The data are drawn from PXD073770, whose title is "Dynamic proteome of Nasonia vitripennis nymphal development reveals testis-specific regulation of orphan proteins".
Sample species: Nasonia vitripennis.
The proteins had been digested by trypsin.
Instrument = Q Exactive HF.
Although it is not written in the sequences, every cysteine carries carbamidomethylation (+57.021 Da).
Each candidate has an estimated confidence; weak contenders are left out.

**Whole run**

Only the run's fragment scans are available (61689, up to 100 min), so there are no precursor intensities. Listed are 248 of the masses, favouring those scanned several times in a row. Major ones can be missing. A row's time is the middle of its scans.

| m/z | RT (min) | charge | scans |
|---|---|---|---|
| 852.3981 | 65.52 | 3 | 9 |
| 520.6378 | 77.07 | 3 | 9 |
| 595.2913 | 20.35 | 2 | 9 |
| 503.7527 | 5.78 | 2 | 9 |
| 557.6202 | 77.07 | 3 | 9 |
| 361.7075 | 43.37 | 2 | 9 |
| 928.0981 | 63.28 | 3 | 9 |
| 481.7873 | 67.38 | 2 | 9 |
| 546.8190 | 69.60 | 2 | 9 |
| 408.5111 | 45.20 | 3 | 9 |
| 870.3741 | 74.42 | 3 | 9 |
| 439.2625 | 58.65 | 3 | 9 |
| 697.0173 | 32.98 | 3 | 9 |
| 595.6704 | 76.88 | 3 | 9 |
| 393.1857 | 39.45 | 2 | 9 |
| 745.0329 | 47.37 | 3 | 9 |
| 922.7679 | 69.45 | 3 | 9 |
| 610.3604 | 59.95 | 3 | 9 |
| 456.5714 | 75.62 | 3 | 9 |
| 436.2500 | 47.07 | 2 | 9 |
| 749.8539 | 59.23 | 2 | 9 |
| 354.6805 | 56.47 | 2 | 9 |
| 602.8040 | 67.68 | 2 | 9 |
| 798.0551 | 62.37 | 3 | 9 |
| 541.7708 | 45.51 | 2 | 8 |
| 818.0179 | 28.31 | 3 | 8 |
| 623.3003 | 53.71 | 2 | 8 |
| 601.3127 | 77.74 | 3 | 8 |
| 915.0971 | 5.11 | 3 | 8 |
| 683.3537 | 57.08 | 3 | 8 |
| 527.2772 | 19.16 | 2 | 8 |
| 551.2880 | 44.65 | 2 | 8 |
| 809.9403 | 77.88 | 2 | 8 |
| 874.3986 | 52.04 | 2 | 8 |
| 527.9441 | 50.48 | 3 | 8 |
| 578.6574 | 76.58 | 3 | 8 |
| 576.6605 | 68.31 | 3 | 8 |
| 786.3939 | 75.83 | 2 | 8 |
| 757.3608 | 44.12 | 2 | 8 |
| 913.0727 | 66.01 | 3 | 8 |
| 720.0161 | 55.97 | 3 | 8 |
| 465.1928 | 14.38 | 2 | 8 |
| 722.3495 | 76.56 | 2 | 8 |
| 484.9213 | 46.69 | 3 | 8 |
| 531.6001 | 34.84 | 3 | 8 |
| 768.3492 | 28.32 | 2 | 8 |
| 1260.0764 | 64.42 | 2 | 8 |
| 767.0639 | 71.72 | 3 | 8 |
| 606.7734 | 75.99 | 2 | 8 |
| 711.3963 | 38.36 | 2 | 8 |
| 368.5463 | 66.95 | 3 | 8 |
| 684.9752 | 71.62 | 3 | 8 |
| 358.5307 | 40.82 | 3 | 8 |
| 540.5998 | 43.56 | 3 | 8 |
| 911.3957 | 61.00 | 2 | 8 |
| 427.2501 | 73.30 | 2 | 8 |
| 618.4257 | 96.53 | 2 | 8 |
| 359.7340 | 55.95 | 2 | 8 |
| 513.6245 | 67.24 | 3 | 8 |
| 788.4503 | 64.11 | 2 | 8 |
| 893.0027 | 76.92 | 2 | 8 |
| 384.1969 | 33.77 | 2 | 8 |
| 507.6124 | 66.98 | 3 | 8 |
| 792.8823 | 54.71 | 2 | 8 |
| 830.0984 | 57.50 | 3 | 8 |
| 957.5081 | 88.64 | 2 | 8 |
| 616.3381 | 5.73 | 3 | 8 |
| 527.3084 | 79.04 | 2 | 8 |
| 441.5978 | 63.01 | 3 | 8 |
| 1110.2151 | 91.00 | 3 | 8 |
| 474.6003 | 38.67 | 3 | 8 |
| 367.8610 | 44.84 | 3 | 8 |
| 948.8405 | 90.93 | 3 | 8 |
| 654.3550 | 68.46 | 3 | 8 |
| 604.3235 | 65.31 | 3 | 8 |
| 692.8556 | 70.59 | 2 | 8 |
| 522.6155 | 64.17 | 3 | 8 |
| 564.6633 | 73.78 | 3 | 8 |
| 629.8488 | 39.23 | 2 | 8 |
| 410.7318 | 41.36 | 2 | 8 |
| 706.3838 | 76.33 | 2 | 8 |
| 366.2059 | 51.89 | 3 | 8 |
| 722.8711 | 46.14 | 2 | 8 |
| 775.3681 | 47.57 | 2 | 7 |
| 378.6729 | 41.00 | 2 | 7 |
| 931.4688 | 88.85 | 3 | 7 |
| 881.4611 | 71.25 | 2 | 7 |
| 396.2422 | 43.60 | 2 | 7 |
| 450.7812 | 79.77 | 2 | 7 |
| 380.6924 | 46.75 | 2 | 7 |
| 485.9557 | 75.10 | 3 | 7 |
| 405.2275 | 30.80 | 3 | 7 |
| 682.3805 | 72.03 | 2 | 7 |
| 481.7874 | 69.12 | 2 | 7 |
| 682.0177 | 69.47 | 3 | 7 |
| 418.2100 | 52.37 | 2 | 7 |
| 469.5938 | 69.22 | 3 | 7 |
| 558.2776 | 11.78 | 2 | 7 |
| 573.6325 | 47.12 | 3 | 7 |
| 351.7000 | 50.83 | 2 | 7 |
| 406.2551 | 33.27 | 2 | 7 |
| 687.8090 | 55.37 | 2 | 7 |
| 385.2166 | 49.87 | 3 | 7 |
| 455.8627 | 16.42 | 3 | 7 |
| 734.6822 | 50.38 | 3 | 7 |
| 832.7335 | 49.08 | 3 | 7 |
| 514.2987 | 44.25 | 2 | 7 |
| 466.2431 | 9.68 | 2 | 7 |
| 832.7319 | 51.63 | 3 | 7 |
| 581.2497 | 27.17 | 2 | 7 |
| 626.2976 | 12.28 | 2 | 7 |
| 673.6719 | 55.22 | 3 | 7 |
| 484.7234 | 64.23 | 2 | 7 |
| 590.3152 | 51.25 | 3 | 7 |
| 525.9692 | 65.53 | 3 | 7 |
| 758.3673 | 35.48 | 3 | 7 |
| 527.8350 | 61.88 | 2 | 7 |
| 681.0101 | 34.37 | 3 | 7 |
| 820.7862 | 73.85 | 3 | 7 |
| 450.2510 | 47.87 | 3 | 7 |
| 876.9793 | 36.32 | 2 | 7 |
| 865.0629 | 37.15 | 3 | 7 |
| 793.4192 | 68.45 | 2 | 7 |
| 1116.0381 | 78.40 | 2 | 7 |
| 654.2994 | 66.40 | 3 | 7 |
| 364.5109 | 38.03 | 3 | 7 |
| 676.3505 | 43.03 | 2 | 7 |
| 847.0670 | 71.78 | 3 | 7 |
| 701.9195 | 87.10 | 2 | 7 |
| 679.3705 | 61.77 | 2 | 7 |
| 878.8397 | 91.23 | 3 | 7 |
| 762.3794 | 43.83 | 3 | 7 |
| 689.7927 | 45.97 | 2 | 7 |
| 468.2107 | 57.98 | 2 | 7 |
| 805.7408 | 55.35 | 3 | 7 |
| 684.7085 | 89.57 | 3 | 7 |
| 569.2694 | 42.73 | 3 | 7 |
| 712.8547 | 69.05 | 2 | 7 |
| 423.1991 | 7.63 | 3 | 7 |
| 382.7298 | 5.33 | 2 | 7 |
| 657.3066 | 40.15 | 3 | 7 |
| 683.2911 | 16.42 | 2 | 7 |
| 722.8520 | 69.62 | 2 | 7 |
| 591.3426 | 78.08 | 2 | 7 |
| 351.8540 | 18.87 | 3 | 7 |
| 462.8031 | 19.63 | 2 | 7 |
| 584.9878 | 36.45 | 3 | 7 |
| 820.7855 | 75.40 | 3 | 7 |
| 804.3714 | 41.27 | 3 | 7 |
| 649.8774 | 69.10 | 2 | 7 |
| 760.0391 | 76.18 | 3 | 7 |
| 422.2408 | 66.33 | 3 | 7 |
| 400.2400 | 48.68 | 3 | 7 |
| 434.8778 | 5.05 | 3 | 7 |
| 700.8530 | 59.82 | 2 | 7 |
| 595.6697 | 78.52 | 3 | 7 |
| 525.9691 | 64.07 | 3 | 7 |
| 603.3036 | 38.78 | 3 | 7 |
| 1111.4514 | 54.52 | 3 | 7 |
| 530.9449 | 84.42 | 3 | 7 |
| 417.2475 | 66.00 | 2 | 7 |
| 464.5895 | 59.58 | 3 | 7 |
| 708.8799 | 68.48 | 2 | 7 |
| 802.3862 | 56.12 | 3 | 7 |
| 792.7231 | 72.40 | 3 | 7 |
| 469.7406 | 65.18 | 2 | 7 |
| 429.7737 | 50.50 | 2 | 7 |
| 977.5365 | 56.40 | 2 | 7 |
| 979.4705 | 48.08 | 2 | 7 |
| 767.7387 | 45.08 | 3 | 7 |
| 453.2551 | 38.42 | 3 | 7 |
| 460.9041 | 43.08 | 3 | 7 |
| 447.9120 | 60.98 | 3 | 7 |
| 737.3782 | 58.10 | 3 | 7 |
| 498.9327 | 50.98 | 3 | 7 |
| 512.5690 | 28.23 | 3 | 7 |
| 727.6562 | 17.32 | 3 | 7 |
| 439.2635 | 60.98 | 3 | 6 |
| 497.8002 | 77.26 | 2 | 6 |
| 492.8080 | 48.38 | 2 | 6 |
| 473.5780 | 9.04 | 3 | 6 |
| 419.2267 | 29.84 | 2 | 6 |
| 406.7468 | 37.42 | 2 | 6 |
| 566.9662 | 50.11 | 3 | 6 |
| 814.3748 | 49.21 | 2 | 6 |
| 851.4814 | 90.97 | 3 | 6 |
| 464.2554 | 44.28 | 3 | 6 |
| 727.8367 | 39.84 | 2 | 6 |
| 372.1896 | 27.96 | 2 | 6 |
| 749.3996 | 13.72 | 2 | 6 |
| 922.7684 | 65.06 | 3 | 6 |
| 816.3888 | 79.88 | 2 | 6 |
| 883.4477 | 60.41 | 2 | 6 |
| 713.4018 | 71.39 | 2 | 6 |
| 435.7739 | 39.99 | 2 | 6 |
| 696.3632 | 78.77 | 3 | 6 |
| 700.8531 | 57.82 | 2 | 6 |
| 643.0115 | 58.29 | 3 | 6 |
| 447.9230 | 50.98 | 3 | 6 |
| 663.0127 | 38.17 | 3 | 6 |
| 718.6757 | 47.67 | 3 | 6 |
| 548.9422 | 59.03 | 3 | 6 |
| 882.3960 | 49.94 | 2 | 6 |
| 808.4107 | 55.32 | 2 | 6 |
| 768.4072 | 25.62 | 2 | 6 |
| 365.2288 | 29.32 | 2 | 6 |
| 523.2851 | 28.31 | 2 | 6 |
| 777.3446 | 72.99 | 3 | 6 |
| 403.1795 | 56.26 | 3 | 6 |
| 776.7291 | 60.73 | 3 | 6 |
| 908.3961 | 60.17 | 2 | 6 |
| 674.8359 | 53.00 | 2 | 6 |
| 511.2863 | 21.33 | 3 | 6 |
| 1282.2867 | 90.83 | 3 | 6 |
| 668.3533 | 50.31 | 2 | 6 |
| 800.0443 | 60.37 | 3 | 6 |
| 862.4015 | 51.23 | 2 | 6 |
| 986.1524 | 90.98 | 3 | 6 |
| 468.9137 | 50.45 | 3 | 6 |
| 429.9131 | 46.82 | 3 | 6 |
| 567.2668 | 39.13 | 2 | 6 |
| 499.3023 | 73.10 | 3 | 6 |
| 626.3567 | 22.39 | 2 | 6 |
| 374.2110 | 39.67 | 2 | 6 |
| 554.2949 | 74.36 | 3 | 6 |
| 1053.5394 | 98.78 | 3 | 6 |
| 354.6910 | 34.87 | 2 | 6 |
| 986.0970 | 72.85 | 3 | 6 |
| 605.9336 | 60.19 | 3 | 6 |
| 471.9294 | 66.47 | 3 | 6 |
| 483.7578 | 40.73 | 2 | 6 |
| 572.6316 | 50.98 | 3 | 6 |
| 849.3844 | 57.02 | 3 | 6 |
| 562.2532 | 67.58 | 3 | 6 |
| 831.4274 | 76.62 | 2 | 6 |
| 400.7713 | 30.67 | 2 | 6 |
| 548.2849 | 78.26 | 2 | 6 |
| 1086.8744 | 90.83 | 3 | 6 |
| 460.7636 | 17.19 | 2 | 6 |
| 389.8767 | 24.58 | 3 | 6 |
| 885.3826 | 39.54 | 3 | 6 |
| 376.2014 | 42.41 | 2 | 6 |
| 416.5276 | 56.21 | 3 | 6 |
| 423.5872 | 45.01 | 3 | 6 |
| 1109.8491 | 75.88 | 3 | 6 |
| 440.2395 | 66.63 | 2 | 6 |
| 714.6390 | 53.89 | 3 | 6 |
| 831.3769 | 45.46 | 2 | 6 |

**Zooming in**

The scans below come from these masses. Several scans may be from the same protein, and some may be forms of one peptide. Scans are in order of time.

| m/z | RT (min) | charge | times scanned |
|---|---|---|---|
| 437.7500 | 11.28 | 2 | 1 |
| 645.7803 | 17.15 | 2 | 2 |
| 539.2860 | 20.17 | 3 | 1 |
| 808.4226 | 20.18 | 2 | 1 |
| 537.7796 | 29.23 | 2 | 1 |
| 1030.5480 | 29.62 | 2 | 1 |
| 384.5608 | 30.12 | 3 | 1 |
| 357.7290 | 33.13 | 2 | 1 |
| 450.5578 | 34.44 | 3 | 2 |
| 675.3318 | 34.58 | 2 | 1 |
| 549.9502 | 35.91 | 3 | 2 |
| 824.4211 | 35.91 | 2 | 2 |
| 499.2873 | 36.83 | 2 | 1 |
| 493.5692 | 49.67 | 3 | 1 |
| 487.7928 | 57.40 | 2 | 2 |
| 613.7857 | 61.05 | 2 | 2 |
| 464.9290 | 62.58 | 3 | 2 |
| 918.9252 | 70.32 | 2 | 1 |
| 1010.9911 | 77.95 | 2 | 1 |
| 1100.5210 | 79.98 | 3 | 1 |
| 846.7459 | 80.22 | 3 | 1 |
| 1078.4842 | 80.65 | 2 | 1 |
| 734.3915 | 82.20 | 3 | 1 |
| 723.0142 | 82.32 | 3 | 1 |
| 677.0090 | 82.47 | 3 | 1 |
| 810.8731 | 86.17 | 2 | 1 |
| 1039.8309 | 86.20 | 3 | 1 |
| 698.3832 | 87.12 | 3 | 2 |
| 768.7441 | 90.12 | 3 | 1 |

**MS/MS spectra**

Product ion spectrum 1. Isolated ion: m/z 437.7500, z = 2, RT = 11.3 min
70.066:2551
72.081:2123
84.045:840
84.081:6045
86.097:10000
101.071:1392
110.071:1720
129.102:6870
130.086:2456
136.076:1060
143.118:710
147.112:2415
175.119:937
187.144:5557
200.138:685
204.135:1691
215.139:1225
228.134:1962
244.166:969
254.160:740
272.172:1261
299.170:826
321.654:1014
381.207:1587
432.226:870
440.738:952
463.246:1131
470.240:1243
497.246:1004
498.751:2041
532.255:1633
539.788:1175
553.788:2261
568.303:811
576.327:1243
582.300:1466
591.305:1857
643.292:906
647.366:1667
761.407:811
Leading candidate: INAICRK
Confidence: 0.99
Protein: SUMO-activating enzyme subunit 1 (100123459, A0A7M7LJV1)
Fragment matches:
mz,ion
84.08,immonium K-NH3
86.10,immonium L/I
129.10,y1-H2O
130.09,y1-NH3
147.11,y1
200.14,a2
228.13,b2
299.17,b3
381.21,y6^2
463.25,y3
576.33,y4
647.37,y5
761.41,y6

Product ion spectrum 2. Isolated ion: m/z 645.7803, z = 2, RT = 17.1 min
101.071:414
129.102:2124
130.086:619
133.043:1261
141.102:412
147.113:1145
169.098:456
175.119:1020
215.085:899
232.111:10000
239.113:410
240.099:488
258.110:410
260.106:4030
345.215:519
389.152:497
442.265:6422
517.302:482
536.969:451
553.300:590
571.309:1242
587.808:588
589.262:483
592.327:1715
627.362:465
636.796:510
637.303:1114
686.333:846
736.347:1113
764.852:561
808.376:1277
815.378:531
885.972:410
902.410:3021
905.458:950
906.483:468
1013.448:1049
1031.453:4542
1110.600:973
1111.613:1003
Leading candidate: CVESEDEPPTK
Confidence: 0.99
Protein: Ubiquitin carboxyl-terminal hydrolase (A0A7M7IR85)
Fragment matches:
mz,ion
129.10,y1-H2O
130.09,y1-NH3
133.04,a1
147.11,y1
232.11,a2
260.11,b2
345.22,y3
389.15,b3
442.27,y4
553.30,y5-H2O
571.31,y5
686.33,y6
815.38,y7
902.41,y8
1013.45,y9-H2O
1031.45,y9

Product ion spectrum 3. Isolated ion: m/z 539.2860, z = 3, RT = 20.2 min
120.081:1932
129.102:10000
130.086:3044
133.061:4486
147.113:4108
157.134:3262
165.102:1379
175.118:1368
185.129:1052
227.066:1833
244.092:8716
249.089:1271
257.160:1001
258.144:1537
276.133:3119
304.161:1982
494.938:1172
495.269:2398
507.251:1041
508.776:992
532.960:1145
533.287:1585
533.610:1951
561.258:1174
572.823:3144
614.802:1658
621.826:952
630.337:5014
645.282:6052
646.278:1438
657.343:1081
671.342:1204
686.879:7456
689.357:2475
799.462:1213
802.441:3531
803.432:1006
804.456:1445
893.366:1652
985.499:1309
Leading candidate: DQIDKNRAEASLQK
Confidence: 0.99
Protein: SUMO-activating enzyme subunit 1 (100123459, A0A7M7LJV1)
Fragment matches:
mz,ion
129.10,y1-H2O
130.09,y1-NH3
147.11,y1
227.07,b2-NH3
244.09,b2
257.16,y2-H2O
258.14,y2-NH3
508.78,y9^2
533.61,prec-NH3^3
572.82,y10^2
614.80,b11^2
621.83,y11-NH3^2
630.34,y11^2
671.34,b12^2
686.88,y12^2

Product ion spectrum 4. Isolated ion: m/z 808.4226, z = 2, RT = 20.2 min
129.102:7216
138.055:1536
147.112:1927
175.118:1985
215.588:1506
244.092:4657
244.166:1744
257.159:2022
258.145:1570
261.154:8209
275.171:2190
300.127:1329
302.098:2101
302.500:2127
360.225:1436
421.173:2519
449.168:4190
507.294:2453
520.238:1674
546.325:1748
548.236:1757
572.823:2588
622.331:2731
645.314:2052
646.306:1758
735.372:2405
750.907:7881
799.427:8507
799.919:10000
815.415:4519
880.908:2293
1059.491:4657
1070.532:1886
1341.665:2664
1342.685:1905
Same neutral mass as scan 3, in a different charge state and at about the same time. Recurring here: scan 3's b2, y1 and y10^2.
Leading candidate: DQIDKNRAEASLQK
Confidence: 0.90
Protein: SUMO-activating enzyme subunit 1 (100123459, A0A7M7LJV1)
Fragment matches:
mz,ion
129.10,y1-H2O
147.11,y1
244.09,b2
257.16,y2-H2O
258.15,y2-NH3
275.17,y2
546.33,y5
572.82,y10^2
735.37,b13^2
750.91,y13^2
1070.53,b9
1341.67,b12

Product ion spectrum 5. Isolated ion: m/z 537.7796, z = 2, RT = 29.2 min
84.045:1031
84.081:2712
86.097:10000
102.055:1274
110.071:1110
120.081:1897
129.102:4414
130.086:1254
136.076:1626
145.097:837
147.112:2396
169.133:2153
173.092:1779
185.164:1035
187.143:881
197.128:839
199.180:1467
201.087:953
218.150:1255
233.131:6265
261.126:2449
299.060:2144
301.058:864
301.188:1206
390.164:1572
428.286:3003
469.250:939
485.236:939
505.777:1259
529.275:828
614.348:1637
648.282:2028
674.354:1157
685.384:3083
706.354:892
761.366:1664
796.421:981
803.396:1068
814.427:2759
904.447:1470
Leading candidate: M[+15.9949]LEAGEPIAK
Confidence: 0.99
Protein: SUMO-activating enzyme subunit 1 (100123459, A0A7M7LJV1)
Fragment matches:
mz,ion
84.05,immonium E-H2O
84.08,immonium K-NH3
86.10,immonium L/I
102.06,immonium E
129.10,y1-H2O
130.09,y1-NH3
147.11,y1
173.09,internal-EA-CO
197.13,b2-CH4SO
201.09,internal-EA
218.15,y2
233.13,a2
261.13,b2
390.16,b3
428.29,y4
505.78,prec-CH4SO^2
614.35,y6
685.38,y7
796.42,y8-H2O
814.43,y8

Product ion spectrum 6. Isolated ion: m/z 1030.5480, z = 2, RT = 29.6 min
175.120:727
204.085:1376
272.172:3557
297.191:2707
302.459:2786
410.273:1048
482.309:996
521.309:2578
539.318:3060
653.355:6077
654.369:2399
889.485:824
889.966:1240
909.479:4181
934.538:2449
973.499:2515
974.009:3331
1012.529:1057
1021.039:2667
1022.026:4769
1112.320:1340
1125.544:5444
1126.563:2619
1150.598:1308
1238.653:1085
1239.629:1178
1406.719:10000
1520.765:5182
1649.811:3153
Leading candidate: LPAKENPAITDSTASYKPR at M+1
Confidence: 0.99
Protein: Ubiquitin carboxyl-terminal hydrolase (A0A7M7IR85)
Fragment matches:
mz,ion
175.12,y1
272.17,y2
297.19,internal-PAK
410.27,b4
521.31,b5-H2O
539.32,b5
653.36,b6
909.48,y8
934.54,b9
973.50,y18^2
974.01,y18^2 isotope
1021.04,prec-H2O^2
1125.54,y10
1150.60,b11
1238.65,y11
1406.72,y13
1520.77,y14
1649.81,y15

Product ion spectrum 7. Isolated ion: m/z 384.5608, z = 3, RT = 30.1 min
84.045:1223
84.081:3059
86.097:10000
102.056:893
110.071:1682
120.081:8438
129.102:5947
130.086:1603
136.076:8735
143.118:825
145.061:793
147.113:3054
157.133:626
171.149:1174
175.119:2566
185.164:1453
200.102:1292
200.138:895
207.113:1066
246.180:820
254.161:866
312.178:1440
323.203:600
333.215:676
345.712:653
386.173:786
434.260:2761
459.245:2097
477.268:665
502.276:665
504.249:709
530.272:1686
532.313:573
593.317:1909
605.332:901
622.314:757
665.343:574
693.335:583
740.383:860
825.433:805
Leading candidate: VVKDYITSVK
Confidence: 0.99
Protein: Uridine 5'-monophosphate synthase (100123466, A0A7M7GGZ4)
Fragment matches:
mz,ion
84.08,immonium K-NH3
86.10,immonium L/I
129.10,y1-H2O
130.09,y1-NH3
136.08,immonium Y
147.11,y1
171.15,a2
246.18,y2
333.22,y3
434.26,y4
477.27,y8^2
605.33,b5
825.43,y7

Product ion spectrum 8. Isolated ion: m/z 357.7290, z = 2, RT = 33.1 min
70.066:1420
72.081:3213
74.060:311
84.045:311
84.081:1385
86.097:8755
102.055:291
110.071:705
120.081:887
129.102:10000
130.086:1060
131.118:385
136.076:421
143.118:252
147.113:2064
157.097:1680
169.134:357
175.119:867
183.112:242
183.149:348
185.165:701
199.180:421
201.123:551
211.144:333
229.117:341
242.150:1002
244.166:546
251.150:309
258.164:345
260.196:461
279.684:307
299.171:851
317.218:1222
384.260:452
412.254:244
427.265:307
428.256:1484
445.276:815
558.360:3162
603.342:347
Leading candidate: GVLQGIK
Confidence: 0.99
Protein: Uridine 5'-monophosphate synthase (100123466, A0A7M7GGZ4)
Fragment matches:
mz,ion
72.08,immonium V
84.05,immonium Q-NH3
84.08,immonium K-NH3
86.10,immonium L/I
129.10,a2
130.09,y1-NH3
147.11,y1
157.10,b2
242.15,internal-LQ
260.20,y2
279.68,y5^2
299.17,internal-LQG
317.22,y3
412.25,internal-LQGI
427.27,y4-H2O
445.28,y4
558.36,y5

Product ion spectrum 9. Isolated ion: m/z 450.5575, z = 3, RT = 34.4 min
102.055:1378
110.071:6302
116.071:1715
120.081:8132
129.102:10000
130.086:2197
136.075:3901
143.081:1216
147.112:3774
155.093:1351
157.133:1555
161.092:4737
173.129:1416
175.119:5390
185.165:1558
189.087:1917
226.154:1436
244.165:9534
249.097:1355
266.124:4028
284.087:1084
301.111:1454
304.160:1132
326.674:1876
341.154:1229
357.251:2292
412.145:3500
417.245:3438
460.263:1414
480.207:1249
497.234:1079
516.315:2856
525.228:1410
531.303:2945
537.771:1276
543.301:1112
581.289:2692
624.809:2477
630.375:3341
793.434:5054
Leading candidate: TSSSGHYVAWVR
Confidence: 0.99
Protein: Ubiquitin carboxyl-terminal hydrolase (A0A7M7IR85)
Fragment matches:
mz,ion
110.07,immonium H
136.08,immonium Y
161.09,a2
175.12,y1
189.09,b2
460.26,y3
531.30,y4
537.77,y9^2
581.29,y10^2
624.81,y11^2
630.38,y5
793.43,y6

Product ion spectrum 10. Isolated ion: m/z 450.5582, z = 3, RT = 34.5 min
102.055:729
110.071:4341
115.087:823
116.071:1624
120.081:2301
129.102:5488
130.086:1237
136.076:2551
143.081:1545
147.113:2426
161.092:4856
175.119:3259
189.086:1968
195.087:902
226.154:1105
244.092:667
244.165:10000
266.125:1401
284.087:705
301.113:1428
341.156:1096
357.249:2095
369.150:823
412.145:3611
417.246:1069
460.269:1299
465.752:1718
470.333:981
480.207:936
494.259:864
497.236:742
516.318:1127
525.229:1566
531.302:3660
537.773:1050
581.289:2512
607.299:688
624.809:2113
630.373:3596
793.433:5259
Same precursor as scan 9 and at about the same time. Shared peaks include that scan's y1, y3, y4, y5, y6, y9^2, y10^2 and y11^2.
Leading candidate: TSSSGHYVAWVR
Confidence: 0.99
Protein: Ubiquitin carboxyl-terminal hydrolase (A0A7M7IR85)
Fragment matches:
mz,ion
110.07,immonium H
136.08,immonium Y
161.09,a2
175.12,y1
189.09,b2
195.09,internal-GH
369.15,internal-SSGH
460.27,y3
465.75,y7^2
494.26,y8^2
531.30,y4
537.77,y9^2
581.29,y10^2
624.81,y11^2
630.37,y5
793.43,y6

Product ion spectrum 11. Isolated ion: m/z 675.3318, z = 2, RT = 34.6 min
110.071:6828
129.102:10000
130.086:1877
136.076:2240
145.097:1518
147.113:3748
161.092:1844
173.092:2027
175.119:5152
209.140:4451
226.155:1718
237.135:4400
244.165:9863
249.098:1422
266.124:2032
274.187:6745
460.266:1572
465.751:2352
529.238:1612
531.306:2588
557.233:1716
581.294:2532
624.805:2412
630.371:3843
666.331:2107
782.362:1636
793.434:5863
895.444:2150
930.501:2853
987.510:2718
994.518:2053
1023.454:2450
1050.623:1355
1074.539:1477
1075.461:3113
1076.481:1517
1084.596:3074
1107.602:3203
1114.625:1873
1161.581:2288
The same neutral mass as scan 9, in a different charge state and at about the same time. Recurring here: scan 9's y1, y3, y4, y5, y6, y10^2 and y11^2.
Leading candidate: TSSSGHYVAWVR
Confidence: 0.99
Protein: Ubiquitin carboxyl-terminal hydrolase (A0A7M7IR85)
Fragment matches:
mz,ion
110.07,immonium H
136.08,immonium Y
161.09,a2
175.12,y1
274.19,y2
460.27,y3
465.75,y7^2
529.24,a6
531.31,y4
557.23,b6
581.29,y10^2
624.81,y11^2
630.37,y5
666.33,prec-H2O^2
793.43,y6
930.50,y7
987.51,y8
1074.54,y9
1076.48,b10
1161.58,y10
Likely co-fragmented peptide: HVVQNGM[+15.9949]IVIPK, charge 2, m/z 675.88; its peaks: y1 147.11, b2 237.14, y2 244.17, b7 782.36, b8 895.44, b9 994.52, b10 1107.60, y10 1114.63

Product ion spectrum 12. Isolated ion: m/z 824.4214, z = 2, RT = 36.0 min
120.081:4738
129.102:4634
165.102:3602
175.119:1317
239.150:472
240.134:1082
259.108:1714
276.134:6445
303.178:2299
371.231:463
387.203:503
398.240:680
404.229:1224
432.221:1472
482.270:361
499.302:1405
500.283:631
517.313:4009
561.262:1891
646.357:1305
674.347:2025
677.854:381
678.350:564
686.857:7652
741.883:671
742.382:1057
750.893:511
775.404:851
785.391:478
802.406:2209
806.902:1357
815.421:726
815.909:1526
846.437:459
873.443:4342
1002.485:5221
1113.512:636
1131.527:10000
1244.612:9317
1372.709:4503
Leading candidate: FQKLEEAQLEEQR
Confidence: 0.99
Protein: Ubiquitin carboxyl-terminal hydrolase (A0A7M7IR85)
Fragment matches:
mz,ion
120.08,immonium F
175.12,y1
259.11,b2-NH3
276.13,b2
303.18,y2
371.23,internal-KLE
387.20,b3-NH3
404.23,b3
432.22,y3
499.30,b4-H2O
500.28,b4-NH3
517.31,b4
561.26,y4
646.36,b5
674.35,y5
677.85,y11-H2O^2
678.35,y11-NH3^2
686.86,y11^2
741.88,y12-H2O^2
742.38,y12-H2O^2 isotope
750.89,y12^2
775.40,b6
802.41,y6
815.42,prec-H2O^2
815.91,prec-NH3^2
846.44,b7
873.44,y7
1002.49,y8
1113.51,y9-H2O
1131.53,y9
1244.61,y10
1372.71,y11

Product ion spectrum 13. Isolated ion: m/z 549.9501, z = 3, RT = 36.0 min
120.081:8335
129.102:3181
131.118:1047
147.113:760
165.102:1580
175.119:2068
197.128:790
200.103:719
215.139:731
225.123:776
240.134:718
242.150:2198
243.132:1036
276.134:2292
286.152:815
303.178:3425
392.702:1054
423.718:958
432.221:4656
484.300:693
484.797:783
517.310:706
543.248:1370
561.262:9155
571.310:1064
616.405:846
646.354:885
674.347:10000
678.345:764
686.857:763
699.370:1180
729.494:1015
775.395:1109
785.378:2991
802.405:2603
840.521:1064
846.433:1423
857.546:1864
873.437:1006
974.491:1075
The same neutral mass as scan 12, at another charge and at about the same time. The peaks in common include scan 12's y1, y2, y3, y4, y5, y6, y7 and y11^2.
Leading candidate: FQKLEEAQLEEQR
Confidence: 0.99
Protein: Ubiquitin carboxyl-terminal hydrolase (A0A7M7IR85)
Fragment matches:
mz,ion
120.08,immonium F
175.12,y1
200.10,internal-AQ
215.14,internal-LE-CO
225.12,internal-LE-H2O
242.15,internal-QL
243.13,internal-LE
276.13,b2
286.15,y2-NH3
303.18,y2
392.70,y6-H2O^2
423.72,b7^2
432.22,y3
517.31,b4
543.25,y4-H2O
561.26,y4
646.35,b5
674.35,y5
678.35,y11-NH3^2
686.86,y11^2
775.40,b6
785.38,y6-NH3
802.41,y6
846.43,b7
873.44,y7
974.49,b8

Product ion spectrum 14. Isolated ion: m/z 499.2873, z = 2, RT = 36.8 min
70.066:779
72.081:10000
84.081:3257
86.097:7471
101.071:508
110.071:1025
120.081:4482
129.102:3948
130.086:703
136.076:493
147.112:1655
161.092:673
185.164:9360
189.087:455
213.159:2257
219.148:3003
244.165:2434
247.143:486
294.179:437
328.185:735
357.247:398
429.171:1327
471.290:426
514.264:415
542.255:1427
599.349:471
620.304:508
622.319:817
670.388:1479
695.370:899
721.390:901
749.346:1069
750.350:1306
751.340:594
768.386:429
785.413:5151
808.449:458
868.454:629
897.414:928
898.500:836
Leading candidate: VLDAQNLPK
Confidence: 0.99
Protein: SUMO-activating enzyme subunit 1 (100123459, A0A7M7LJV1)
Fragment matches:
mz,ion
70.07,immonium P
72.08,immonium V
84.08,immonium K-NH3
86.10,immonium L/I
101.07,immonium Q
129.10,y1-H2O
130.09,y1-NH3
147.11,y1
185.16,a2
213.16,b2
244.17,y2
328.19,b3
357.25,y3
429.17,internal-DAQN
471.29,y4
599.35,y5
670.39,y6
768.39,y7-NH3
785.41,y7
898.50,y8

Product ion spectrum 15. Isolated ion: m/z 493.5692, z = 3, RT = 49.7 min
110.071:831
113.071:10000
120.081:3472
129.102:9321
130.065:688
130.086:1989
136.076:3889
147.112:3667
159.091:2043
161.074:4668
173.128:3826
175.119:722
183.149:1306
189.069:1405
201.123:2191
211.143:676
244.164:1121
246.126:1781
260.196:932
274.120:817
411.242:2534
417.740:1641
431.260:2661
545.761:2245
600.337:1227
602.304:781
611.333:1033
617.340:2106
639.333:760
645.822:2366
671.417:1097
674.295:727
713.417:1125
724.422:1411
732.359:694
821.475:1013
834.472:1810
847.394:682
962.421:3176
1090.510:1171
Leading candidate: GMSLKDDDWGNIK
Confidence: 0.99
Protein: Ubiquitin carboxyl-terminal hydrolase (A0A7M7IR85)
Fragment matches:
mz,ion
129.10,y1-H2O
130.09,y1-NH3
147.11,y1
159.09,immonium W
161.07,a2
189.07,b2
260.20,y2
431.26,y4
545.76,y9^2
602.30,y10^2
617.34,y5
645.82,y11^2
732.36,y6
847.39,y7
962.42,y8
1090.51,y9

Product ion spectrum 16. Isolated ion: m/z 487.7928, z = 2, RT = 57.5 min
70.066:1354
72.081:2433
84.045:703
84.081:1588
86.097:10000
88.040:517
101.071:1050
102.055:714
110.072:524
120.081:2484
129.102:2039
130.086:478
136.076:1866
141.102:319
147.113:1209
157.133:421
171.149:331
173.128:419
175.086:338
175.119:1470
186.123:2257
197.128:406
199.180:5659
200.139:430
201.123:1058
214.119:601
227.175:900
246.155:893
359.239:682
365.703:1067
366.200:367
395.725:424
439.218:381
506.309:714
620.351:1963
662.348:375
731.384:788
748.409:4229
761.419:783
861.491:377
Leading candidate: LIQNFLAR
Confidence: 0.99
Protein: Uridine 5'-monophosphate synthase (100123466, A0A7M7GGZ4)
Fragment matches:
mz,ion
84.05,immonium Q-NH3
86.10,immonium L/I
101.07,immonium Q
120.08,immonium F
175.12,y1
199.18,a2
227.18,b2
246.16,y2
359.24,y3
506.31,y4
620.35,y5
731.38,y6-NH3
748.41,y6
861.49,y7

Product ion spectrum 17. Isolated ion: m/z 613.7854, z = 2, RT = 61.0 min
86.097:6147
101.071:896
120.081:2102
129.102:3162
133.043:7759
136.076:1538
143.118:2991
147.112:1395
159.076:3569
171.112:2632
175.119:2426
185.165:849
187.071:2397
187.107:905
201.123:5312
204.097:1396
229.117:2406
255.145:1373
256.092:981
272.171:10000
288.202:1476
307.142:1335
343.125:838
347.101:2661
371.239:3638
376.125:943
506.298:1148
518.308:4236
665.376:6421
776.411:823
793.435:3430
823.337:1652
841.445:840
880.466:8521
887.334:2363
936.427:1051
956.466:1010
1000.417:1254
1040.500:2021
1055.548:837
Leading candidate: DACSQFFVPR
Confidence: 0.99
Protein: SUMO-activating enzyme subunit 1 (100123459, A0A7M7LJV1)
Fragment matches:
mz,ion
101.07,immonium Q
120.08,immonium F
133.04,immonium C(cam)
159.08,a2
175.12,y1
187.07,b2
255.15,y2-NH3
272.17,y2
347.10,b3
371.24,y3
376.13,internal-CSQ
518.31,y4
665.38,y5
776.41,y6-NH3
793.44,y6
880.47,y7
1040.50,y8

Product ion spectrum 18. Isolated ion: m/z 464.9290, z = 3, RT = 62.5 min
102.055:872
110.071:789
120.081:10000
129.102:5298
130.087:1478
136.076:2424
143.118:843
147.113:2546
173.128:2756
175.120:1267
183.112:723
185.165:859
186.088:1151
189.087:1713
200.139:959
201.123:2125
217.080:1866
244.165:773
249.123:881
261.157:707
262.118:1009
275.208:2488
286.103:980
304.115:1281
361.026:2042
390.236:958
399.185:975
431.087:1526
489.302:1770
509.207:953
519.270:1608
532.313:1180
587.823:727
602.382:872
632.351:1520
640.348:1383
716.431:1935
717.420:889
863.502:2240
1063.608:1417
Leading candidate: ISESLFNLVDKK
Confidence: 0.99
Protein: Uridine 5'-monophosphate synthase (100123466, A0A7M7GGZ4)
Fragment matches:
mz,ion
102.06,immonium E
120.08,immonium F
129.10,y1-H2O
130.09,y1-NH3
147.11,y1
173.13,a2
183.11,b2-H2O
189.09,internal-SE-CO
201.12,b2
217.08,internal-SE
261.16,internal-LF
262.12,internal-FN
275.21,y2
286.10,internal-SES-H2O
304.12,internal-SES
390.24,y3
399.19,b4-H2O
489.30,y4
532.31,y9^2
587.82,y10-H2O^2
602.38,y5
640.35,y11^2
716.43,y6
863.50,y7
1063.61,y9

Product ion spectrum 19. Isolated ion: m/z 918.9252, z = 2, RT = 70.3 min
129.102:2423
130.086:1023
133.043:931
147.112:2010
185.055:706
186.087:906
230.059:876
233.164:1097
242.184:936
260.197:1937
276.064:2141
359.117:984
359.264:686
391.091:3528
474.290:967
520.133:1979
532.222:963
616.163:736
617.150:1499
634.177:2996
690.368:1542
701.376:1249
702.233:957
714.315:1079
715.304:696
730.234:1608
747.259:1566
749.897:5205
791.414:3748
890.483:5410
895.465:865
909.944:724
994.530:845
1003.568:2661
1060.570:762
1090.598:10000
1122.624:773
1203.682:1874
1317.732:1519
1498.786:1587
Leading candidate: CDDENISIVTSEDVLK
Confidence: 0.90
Protein: Ubiquitin carboxyl-terminal hydrolase (A0A7M7IR85)
Fragment matches:
mz,ion
129.10,y1-H2O
130.09,y1-NH3
133.04,a1
147.11,y1
242.18,y2-H2O
260.20,y2
276.06,b2
359.12,internal-DEN
359.26,y3
391.09,b3
474.29,y4
520.13,b4
616.16,b5-H2O
617.15,b5-NH3
634.18,b5
690.37,y6
730.23,b6-NH3
747.26,b6
791.41,y7
890.48,y8
1003.57,y9
1090.60,y10
1203.68,y11
1317.73,y12

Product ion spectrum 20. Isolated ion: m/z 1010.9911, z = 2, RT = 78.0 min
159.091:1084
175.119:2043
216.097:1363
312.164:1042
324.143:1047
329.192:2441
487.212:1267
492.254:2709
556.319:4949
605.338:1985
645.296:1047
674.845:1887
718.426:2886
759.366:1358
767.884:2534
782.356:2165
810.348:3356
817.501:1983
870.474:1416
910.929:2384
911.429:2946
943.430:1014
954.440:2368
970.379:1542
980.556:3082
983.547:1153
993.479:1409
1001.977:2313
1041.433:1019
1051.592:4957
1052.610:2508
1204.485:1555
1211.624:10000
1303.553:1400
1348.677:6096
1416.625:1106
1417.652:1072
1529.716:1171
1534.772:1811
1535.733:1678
Leading candidate: LSGGGDWHCAYVLLYGPR
Confidence: 0.99
Protein: Ubiquitin carboxyl-terminal hydrolase (A0A7M7IR85)
Fragment matches:
mz,ion
159.09,immonium W
175.12,y1
312.16,y3-NH3
324.14,internal-WH
329.19,y3
487.21,b6
492.25,y4
605.34,y5
674.85,y11^2
718.43,y6
759.37,y12-NH3^2
767.88,y12^2
782.36,a8
810.35,b8
817.50,y7
910.93,y16^2
911.43,y16^2 isotope
954.44,y17^2
970.38,b9
980.56,y8
1001.98,prec-H2O^2
1041.43,b10
1051.59,y9
1204.49,b11
1211.62,y10
1303.55,b12
1348.68,y11
1416.63,b13
1529.72,b14
1534.77,y12

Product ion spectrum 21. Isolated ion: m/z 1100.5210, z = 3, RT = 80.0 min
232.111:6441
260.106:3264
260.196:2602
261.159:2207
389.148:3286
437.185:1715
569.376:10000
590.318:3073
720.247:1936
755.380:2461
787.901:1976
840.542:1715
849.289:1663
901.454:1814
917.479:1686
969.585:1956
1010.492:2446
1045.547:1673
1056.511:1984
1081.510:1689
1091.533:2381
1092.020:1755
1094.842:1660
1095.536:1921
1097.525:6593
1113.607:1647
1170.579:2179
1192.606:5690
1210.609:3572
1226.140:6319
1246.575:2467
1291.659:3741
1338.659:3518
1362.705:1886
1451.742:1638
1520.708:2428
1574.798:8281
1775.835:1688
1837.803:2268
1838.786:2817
Leading candidate: CVESEDEPPTKGKEDFLQLSCFISQDLK
Confidence: 0.90
Protein: Ubiquitin carboxyl-terminal hydrolase (A0A7M7IR85)
Fragment matches:
mz,ion
232.11,a2
260.11,b2
260.20,y2
261.16,internal-FL
389.15,b3
590.32,y5
720.25,b6
849.29,b7
1010.49,y8
1094.84,prec-NH3^3
1097.53,y9
1192.61,y10-H2O
1210.61,y10
1226.14,y21^2
1338.66,y11
1451.74,y12

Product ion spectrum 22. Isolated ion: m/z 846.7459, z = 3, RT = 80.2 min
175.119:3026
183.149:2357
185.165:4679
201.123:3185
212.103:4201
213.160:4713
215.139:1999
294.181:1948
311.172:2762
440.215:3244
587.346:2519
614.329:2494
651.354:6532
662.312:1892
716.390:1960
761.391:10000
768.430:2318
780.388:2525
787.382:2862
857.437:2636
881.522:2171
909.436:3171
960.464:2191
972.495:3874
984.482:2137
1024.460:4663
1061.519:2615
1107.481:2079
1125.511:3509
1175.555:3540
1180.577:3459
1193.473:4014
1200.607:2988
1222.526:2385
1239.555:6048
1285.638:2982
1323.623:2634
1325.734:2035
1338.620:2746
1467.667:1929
Leading candidate: WGKELFPNVEVNTDEEPM[+15.9949]LFK
Confidence: 0.99
Protein: Ubiquitin carboxyl-terminal hydrolase (A0A7M7IR85)
Fragment matches:
mz,ion
212.10,internal-PN
294.18,y2
311.17,internal-PNV
440.22,internal-PNVE
614.33,b5
651.35,y5
761.39,b6
780.39,y6
909.44,y7
960.46,y8-CH4SO
972.50,b8
1024.46,y8
1061.52,y9-CH4SO
1125.51,y9
1175.56,y10-CH4SO
1200.61,b10
1222.53,y10-NH3
1239.56,y10
1338.62,y11
1467.67,y12

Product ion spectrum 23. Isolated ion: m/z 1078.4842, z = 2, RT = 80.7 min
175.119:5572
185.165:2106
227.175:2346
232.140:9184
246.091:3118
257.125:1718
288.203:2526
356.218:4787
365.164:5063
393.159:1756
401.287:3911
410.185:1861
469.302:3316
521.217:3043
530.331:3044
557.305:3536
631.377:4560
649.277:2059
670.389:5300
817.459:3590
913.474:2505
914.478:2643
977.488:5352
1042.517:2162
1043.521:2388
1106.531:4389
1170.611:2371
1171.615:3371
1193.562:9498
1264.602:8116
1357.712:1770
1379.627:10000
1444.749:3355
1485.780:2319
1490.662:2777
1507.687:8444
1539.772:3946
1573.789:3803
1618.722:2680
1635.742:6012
Leading candidate: MGGFQQQDASECWTELIR
Confidence: 0.99
Protein: Ubiquitin carboxyl-terminal hydrolase (A0A7M7IR85)
Fragment matches:
mz,ion
175.12,y1
227.18,internal-LI
246.09,b3
257.13,internal-QQ
288.20,y2
356.22,internal-ELI
365.16,a4
393.16,b4
401.29,y3
521.22,b5
530.33,y4
631.38,y5
649.28,b6
817.46,y6
977.49,y7
1106.53,y8
1193.56,y9
1264.60,y10
1379.63,y11
1490.66,y12-NH3
1507.69,y12
1618.72,y13-NH3
1635.74,y13

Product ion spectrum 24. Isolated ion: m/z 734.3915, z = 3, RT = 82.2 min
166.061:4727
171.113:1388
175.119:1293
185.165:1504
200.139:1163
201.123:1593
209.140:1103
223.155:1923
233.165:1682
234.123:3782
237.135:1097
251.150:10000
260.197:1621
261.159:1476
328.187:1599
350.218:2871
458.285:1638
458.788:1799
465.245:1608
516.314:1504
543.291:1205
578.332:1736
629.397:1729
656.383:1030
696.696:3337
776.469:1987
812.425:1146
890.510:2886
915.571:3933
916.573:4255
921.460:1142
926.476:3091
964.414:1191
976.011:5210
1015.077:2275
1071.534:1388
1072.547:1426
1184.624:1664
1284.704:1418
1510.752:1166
Leading candidate: IHVDIIDDFDKNFIQQLK
Confidence: 0.99
Protein: Uridine 5'-monophosphate synthase (100123466, A0A7M7GGZ4)
Fragment matches:
mz,ion
209.14,internal-HV-CO
223.16,a2
233.17,internal-FI-CO
237.14,internal-HV
251.15,b2
260.20,y2
261.16,internal-FI
328.19,internal-VDI
350.22,b3
465.25,b4
516.31,y4
578.33,b5
629.40,y5
696.70,y17^3
776.47,y6
812.43,y13^2
890.51,y7
921.46,b8
926.48,y15^2
976.01,y16^2
1510.75,y12

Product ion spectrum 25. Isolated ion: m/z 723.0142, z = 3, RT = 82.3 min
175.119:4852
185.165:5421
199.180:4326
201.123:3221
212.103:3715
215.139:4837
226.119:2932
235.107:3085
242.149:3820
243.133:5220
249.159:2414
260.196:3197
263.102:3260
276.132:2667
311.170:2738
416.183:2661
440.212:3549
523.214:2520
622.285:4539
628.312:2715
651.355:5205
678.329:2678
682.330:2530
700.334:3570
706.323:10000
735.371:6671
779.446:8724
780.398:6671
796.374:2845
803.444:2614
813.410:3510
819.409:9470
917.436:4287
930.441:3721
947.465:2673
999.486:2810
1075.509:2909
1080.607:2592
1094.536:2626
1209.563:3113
Compared with scan 22, the neutral mass is about 371.20 Da lighter. Recurring here: scan 22's y5 and y6. Shifted by that mass: that scan's b5 to 243.13 (b2 here).
Leading candidate: ELFPNVEVNTDEEPM[+15.9949]LFK
Confidence: 0.60
Next best: something else (0.40)
Protein: Ubiquitin carboxyl-terminal hydrolase (A0A7M7IR85), if the peptide is right
Fragment matches:
mz,ion
215.14,a2
243.13,b2
651.36,y5
780.40,y6

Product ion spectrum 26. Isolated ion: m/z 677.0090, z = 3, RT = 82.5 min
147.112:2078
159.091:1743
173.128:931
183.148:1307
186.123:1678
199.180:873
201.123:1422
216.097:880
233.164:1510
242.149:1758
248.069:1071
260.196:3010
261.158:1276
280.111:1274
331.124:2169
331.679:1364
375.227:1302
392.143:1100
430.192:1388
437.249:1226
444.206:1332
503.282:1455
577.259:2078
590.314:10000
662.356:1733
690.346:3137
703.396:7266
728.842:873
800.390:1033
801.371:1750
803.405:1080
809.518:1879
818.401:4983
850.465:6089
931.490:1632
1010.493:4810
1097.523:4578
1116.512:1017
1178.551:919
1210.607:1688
Leading candidate: GKEDFLQLSCFISQDLK at M+1
Confidence: 0.99
Protein: Ubiquitin carboxyl-terminal hydrolase (A0A7M7IR85)
Fragment matches:
mz,ion
147.11,y1
173.13,internal-LS-CO
186.12,b2
201.12,internal-LS
216.10,internal-SQ
233.16,internal-FL-CO
242.15,internal-LQ
248.07,internal-SC
260.20,y2
261.16,internal-FL
331.12,internal-SQD
375.23,y3
392.14,internal-EDF
430.19,b4
444.21,internal-ISQD
503.28,y4
577.26,b5
590.31,y5
690.35,b6
703.40,y6
800.39,b7-H2O
801.37,b7-NH3
818.40,b7
850.47,y7
931.49,b8
1010.49,y8
1097.52,y9
1178.55,b10
1210.61,y10

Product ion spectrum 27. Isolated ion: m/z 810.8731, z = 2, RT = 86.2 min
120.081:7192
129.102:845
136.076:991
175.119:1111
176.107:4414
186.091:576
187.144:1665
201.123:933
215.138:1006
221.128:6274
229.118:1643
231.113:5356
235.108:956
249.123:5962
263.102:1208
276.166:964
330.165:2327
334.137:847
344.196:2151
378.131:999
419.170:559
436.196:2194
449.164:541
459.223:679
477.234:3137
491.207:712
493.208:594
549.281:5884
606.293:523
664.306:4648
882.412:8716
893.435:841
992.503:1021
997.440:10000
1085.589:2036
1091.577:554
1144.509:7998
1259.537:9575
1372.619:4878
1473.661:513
Leading candidate: FTLDFDAFDLCTR
Confidence: 0.99
Protein: Ubiquitin carboxyl-terminal hydrolase (A0A7M7IR85)
Fragment matches:
mz,ion
120.08,immonium F
175.12,y1
187.14,internal-TL-CO
201.12,internal-LD-CO
215.14,internal-TL
221.13,a2
229.12,internal-LD
231.11,b2-H2O
235.11,internal-DF-CO
249.12,b2
263.10,internal-DF
276.17,y2
330.17,internal-TLD
334.14,internal-FDA
344.20,b3-H2O
378.13,internal-DFD
419.17,y3-NH3
436.20,y3
449.16,internal-DFDA
459.22,b4-H2O
477.23,b4
549.28,y4
606.29,b5-H2O
664.31,y5
882.41,y7
997.44,y8
1144.51,y9
1259.54,y10
1372.62,y11
1473.66,y12
Likely co-fragmented peptide: AGPLDPNVEVVVGVPSIYLTYTK, charge 3, m/z 811.11; its peaks: b9 893.44, b10 992.50, y9 1085.59, b11 1091.58

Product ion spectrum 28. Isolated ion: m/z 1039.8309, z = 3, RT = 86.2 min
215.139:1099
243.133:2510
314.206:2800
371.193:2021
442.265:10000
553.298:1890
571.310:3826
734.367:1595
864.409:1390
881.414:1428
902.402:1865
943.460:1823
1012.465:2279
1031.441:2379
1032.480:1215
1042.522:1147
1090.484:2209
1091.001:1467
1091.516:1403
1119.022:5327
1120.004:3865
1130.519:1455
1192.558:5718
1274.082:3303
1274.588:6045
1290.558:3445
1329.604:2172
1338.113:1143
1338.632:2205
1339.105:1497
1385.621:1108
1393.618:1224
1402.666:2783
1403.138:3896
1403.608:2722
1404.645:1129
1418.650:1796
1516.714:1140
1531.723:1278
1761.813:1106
Against scan 2, the neutral mass is about 1826.92 Da heavier. Recurring here: scan 2's y4, y8 and y9.
Leading candidate: SLIEQYFGGVFDTELKCVESEDEPPTK
Confidence: 0.90
Protein: Ubiquitin carboxyl-terminal hydrolase (A0A7M7IR85)
Fragment matches:
mz,ion
215.14,internal-IE-CO
243.13,internal-IE
314.21,b3
371.19,internal-IEQ
442.27,y4
553.30,b5-H2O
571.31,b5
734.37,b6
864.41,b7-NH3
881.41,y15^2
902.40,y8
1012.47,y17^2
1031.44,y9
1119.02,y20^2
1130.52,y10
1192.56,y21^2
1274.08,b22^2
1274.59,b22^2 isotope
1290.56,y11
1329.60,b23-H2O^2
1338.11,y23^2
1338.63,b12-H2O
1393.62,y24-H2O^2
1418.65,y12
1531.72,y13
1761.81,y15

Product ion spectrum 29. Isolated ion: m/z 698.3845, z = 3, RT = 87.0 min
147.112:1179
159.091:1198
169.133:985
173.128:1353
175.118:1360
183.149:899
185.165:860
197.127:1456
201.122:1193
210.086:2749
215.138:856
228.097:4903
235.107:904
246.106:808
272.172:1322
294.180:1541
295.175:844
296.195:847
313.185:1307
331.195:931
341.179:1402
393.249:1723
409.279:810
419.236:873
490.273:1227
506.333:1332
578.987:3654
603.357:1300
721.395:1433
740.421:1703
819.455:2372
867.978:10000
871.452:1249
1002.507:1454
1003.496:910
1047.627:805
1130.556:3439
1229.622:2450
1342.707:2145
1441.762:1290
Leading candidate: GTSLPPVVLVQMMHLAFPR
Confidence: 0.99
Protein: Ubiquitin carboxyl-terminal hydrolase (A0A7M7IR85)
Fragment matches:
mz,ion
169.13,internal-PV-CO
173.13,internal-SL-CO
175.12,y1
197.13,internal-PV
201.12,internal-SL
228.10,b3-H2O
246.11,b3
272.17,y2
294.18,internal-PPV
296.20,internal-PVV
341.18,b4-H2O
393.25,internal-PPVV
409.28,internal-PVVL
419.24,y3
490.27,y4
506.33,internal-PPVVL
603.36,y5
721.40,y12^2
740.42,y6
819.46,y14^2
867.98,y15^2
871.45,y7
1002.51,y8
1130.56,y9
1229.62,y10
1342.71,y11
1441.76,y12

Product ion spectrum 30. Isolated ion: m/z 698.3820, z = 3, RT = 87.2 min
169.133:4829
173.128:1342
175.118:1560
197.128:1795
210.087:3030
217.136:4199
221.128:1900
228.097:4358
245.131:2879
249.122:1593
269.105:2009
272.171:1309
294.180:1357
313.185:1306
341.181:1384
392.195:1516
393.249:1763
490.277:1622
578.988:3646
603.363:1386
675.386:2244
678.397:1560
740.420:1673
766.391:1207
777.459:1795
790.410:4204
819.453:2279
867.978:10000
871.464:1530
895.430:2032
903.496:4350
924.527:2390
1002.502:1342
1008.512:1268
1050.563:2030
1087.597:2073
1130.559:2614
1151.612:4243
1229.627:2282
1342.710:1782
The same precursor as scan 29 and at about the same time. Recurring here: that scan's y6, y7, y8, y9, y10, y11, y14^2 and y15^2.
Leading candidate: GTSLPPVVLVQMMHLAFPR
Confidence: 0.99
Protein: Ubiquitin carboxyl-terminal hydrolase (A0A7M7IR85)
Fragment matches:
mz,ion
175.12,y1
228.10,b3-H2O
272.17,y2
294.18,internal-PPV
341.18,b4-H2O
393.25,internal-PPVV
490.28,y4
603.36,y5
740.42,y6
819.45,y14^2
867.98,y15^2
871.46,y7
924.53,y16^2
1002.50,y8
1130.56,y9
1229.63,y10
1342.71,y11
Likely co-fragmented peptide: MHLVDVAELYFVDFLKR, charge 3, m/z 699.04; its peaks: b2 269.11, y5 678.40, b7 766.39, y6 777.46, b8 895.43, b9 1008.51, y8 1087.60

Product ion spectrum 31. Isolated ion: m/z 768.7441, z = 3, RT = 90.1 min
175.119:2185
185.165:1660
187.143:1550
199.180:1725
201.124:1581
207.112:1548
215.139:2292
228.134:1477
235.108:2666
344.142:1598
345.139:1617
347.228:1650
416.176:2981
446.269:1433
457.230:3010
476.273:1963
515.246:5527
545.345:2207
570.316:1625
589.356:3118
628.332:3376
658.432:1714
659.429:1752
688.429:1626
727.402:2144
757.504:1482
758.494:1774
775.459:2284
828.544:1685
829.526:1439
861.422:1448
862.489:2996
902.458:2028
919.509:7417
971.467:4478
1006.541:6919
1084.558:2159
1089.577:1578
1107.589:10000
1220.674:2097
Leading candidate: AGDTAVIVEDIITSGSSVIETVK
Confidence: 0.99
Protein: Uridine 5'-monophosphate synthase (100123466, A0A7M7GGZ4)
Fragment matches:
mz,ion
187.14,internal-IT-CO
201.12,internal-TV
215.14,internal-IT
345.14,b4
347.23,y3
416.18,b5
457.23,internal-IVED
476.27,y4
515.25,b6
589.36,y5
628.33,b7
688.43,y6
727.40,b8
775.46,y7
862.49,y8
919.51,y9
971.47,b10
1006.54,y10
1084.56,b11
1089.58,y11-H2O
1107.59,y11
1220.67,y12

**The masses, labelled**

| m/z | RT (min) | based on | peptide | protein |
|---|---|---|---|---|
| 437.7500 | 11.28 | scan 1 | INAICRK | SUMO-activating enzyme subunit 1 (A0A7M7LJV1) |
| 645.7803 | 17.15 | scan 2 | CVESEDEPPTK | Ubiquitin carboxyl-terminal hydrolase (A0A7M7IR85) |
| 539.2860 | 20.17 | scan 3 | DQIDKNRAEASLQK | SUMO-activating enzyme subunit 1 (A0A7M7LJV1) |
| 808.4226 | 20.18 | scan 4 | DQIDKNRAEASLQK | SUMO-activating enzyme subunit 1 (A0A7M7LJV1) |
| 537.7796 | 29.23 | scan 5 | M[+15.9949]LEAGEPIAK | SUMO-activating enzyme subunit 1 (A0A7M7LJV1) |
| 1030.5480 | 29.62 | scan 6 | LPAKENPAITDSTASYKPR at M+1 | Ubiquitin carboxyl-terminal hydrolase (A0A7M7IR85) |
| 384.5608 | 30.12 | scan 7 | VVKDYITSVK | Uridine 5'-monophosphate synthase (A0A7M7GGZ4) |
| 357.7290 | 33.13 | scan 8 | GVLQGIK | Uridine 5'-monophosphate synthase (A0A7M7GGZ4) |
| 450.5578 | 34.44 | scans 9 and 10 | TSSSGHYVAWVR | Ubiquitin carboxyl-terminal hydrolase (A0A7M7IR85) |
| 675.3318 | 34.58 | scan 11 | TSSSGHYVAWVR | Ubiquitin carboxyl-terminal hydrolase (A0A7M7IR85) |
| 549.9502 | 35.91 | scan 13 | FQKLEEAQLEEQR | Ubiquitin carboxyl-terminal hydrolase (A0A7M7IR85) |
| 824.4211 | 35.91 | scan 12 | FQKLEEAQLEEQR | Ubiquitin carboxyl-terminal hydrolase (A0A7M7IR85) |
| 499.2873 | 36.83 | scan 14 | VLDAQNLPK | SUMO-activating enzyme subunit 1 (A0A7M7LJV1) |
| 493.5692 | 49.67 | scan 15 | GMSLKDDDWGNIK | Ubiquitin carboxyl-terminal hydrolase (A0A7M7IR85) |
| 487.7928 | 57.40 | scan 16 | LIQNFLAR | Uridine 5'-monophosphate synthase (A0A7M7GGZ4) |
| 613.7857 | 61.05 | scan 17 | DACSQFFVPR | SUMO-activating enzyme subunit 1 (A0A7M7LJV1) |
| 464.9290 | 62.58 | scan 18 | ISESLFNLVDKK | Uridine 5'-monophosphate synthase (A0A7M7GGZ4) |
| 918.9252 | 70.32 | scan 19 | CDDENISIVTSEDVLK | Ubiquitin carboxyl-terminal hydrolase (A0A7M7IR85) |
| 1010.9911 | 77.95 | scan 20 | LSGGGDWHCAYVLLYGPR | Ubiquitin carboxyl-terminal hydrolase (A0A7M7IR85) |
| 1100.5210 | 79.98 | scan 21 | CVESEDEPPTKGKEDFLQLSCFISQDLK | Ubiquitin carboxyl-terminal hydrolase (A0A7M7IR85) |
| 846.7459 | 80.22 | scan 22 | WGKELFPNVEVNTDEEPM[+15.9949]LFK | Ubiquitin carboxyl-terminal hydrolase (A0A7M7IR85) |
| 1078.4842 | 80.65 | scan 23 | MGGFQQQDASECWTELIR | Ubiquitin carboxyl-terminal hydrolase (A0A7M7IR85) |
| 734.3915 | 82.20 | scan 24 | IHVDIIDDFDKNFIQQLK | Uridine 5'-monophosphate synthase (A0A7M7GGZ4) |
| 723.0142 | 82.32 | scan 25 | ELFPNVEVNTDEEPM[+15.9949]LFK (uncertain) | Ubiquitin carboxyl-terminal hydrolase (A0A7M7IR85), if the peptide is right |
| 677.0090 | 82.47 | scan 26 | GKEDFLQLSCFISQDLK at M+1 | Ubiquitin carboxyl-terminal hydrolase (A0A7M7IR85) |
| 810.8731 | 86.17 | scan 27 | FTLDFDAFDLCTR | Ubiquitin carboxyl-terminal hydrolase (A0A7M7IR85) |
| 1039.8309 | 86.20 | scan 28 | SLIEQYFGGVFDTELKCVESEDEPPTK | Ubiquitin carboxyl-terminal hydrolase (A0A7M7IR85) |
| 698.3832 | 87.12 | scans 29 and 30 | GTSLPPVVLVQMMHLAFPR | Ubiquitin carboxyl-terminal hydrolase (A0A7M7IR85) |
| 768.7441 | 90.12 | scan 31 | AGDTAVIVEDIITSGSSVIETVK | Uridine 5'-monophosphate synthase (A0A7M7GGZ4) |

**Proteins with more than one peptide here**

- Scans 1, 3, 4, 5, 14 and 17: 5 peptides of SUMO-activating enzyme subunit 1 (100123459, A0A7M7LJV1). These scans cover residues 74-97, 141-147, 185-194 and 216-224 of its 330 residues.
- Scans 2, 6, 9, 10, 11, 12, 13, 15, 19, 20, 21, 22, 23, 26, 27, 28, 29 and 30: 14 peptides of Ubiquitin carboxyl-terminal hydrolase (A0A7M7IR85). These scans cover residues 10-30, 50-62, 170-188, 195-212, 218-280, 345-357, 370-382, 429-440 and 449-482 of its 511 residues. Scan 25 may belong here too.
- Scans 7, 8, 16, 18, 24 and 31: 6 peptides of Uridine 5'-monophosphate synthase (100123466, A0A7M7GGZ4). These scans cover residues 50-61, 110-132, 191-200, 212-219, 270-287 and 337-343 of its 469 residues.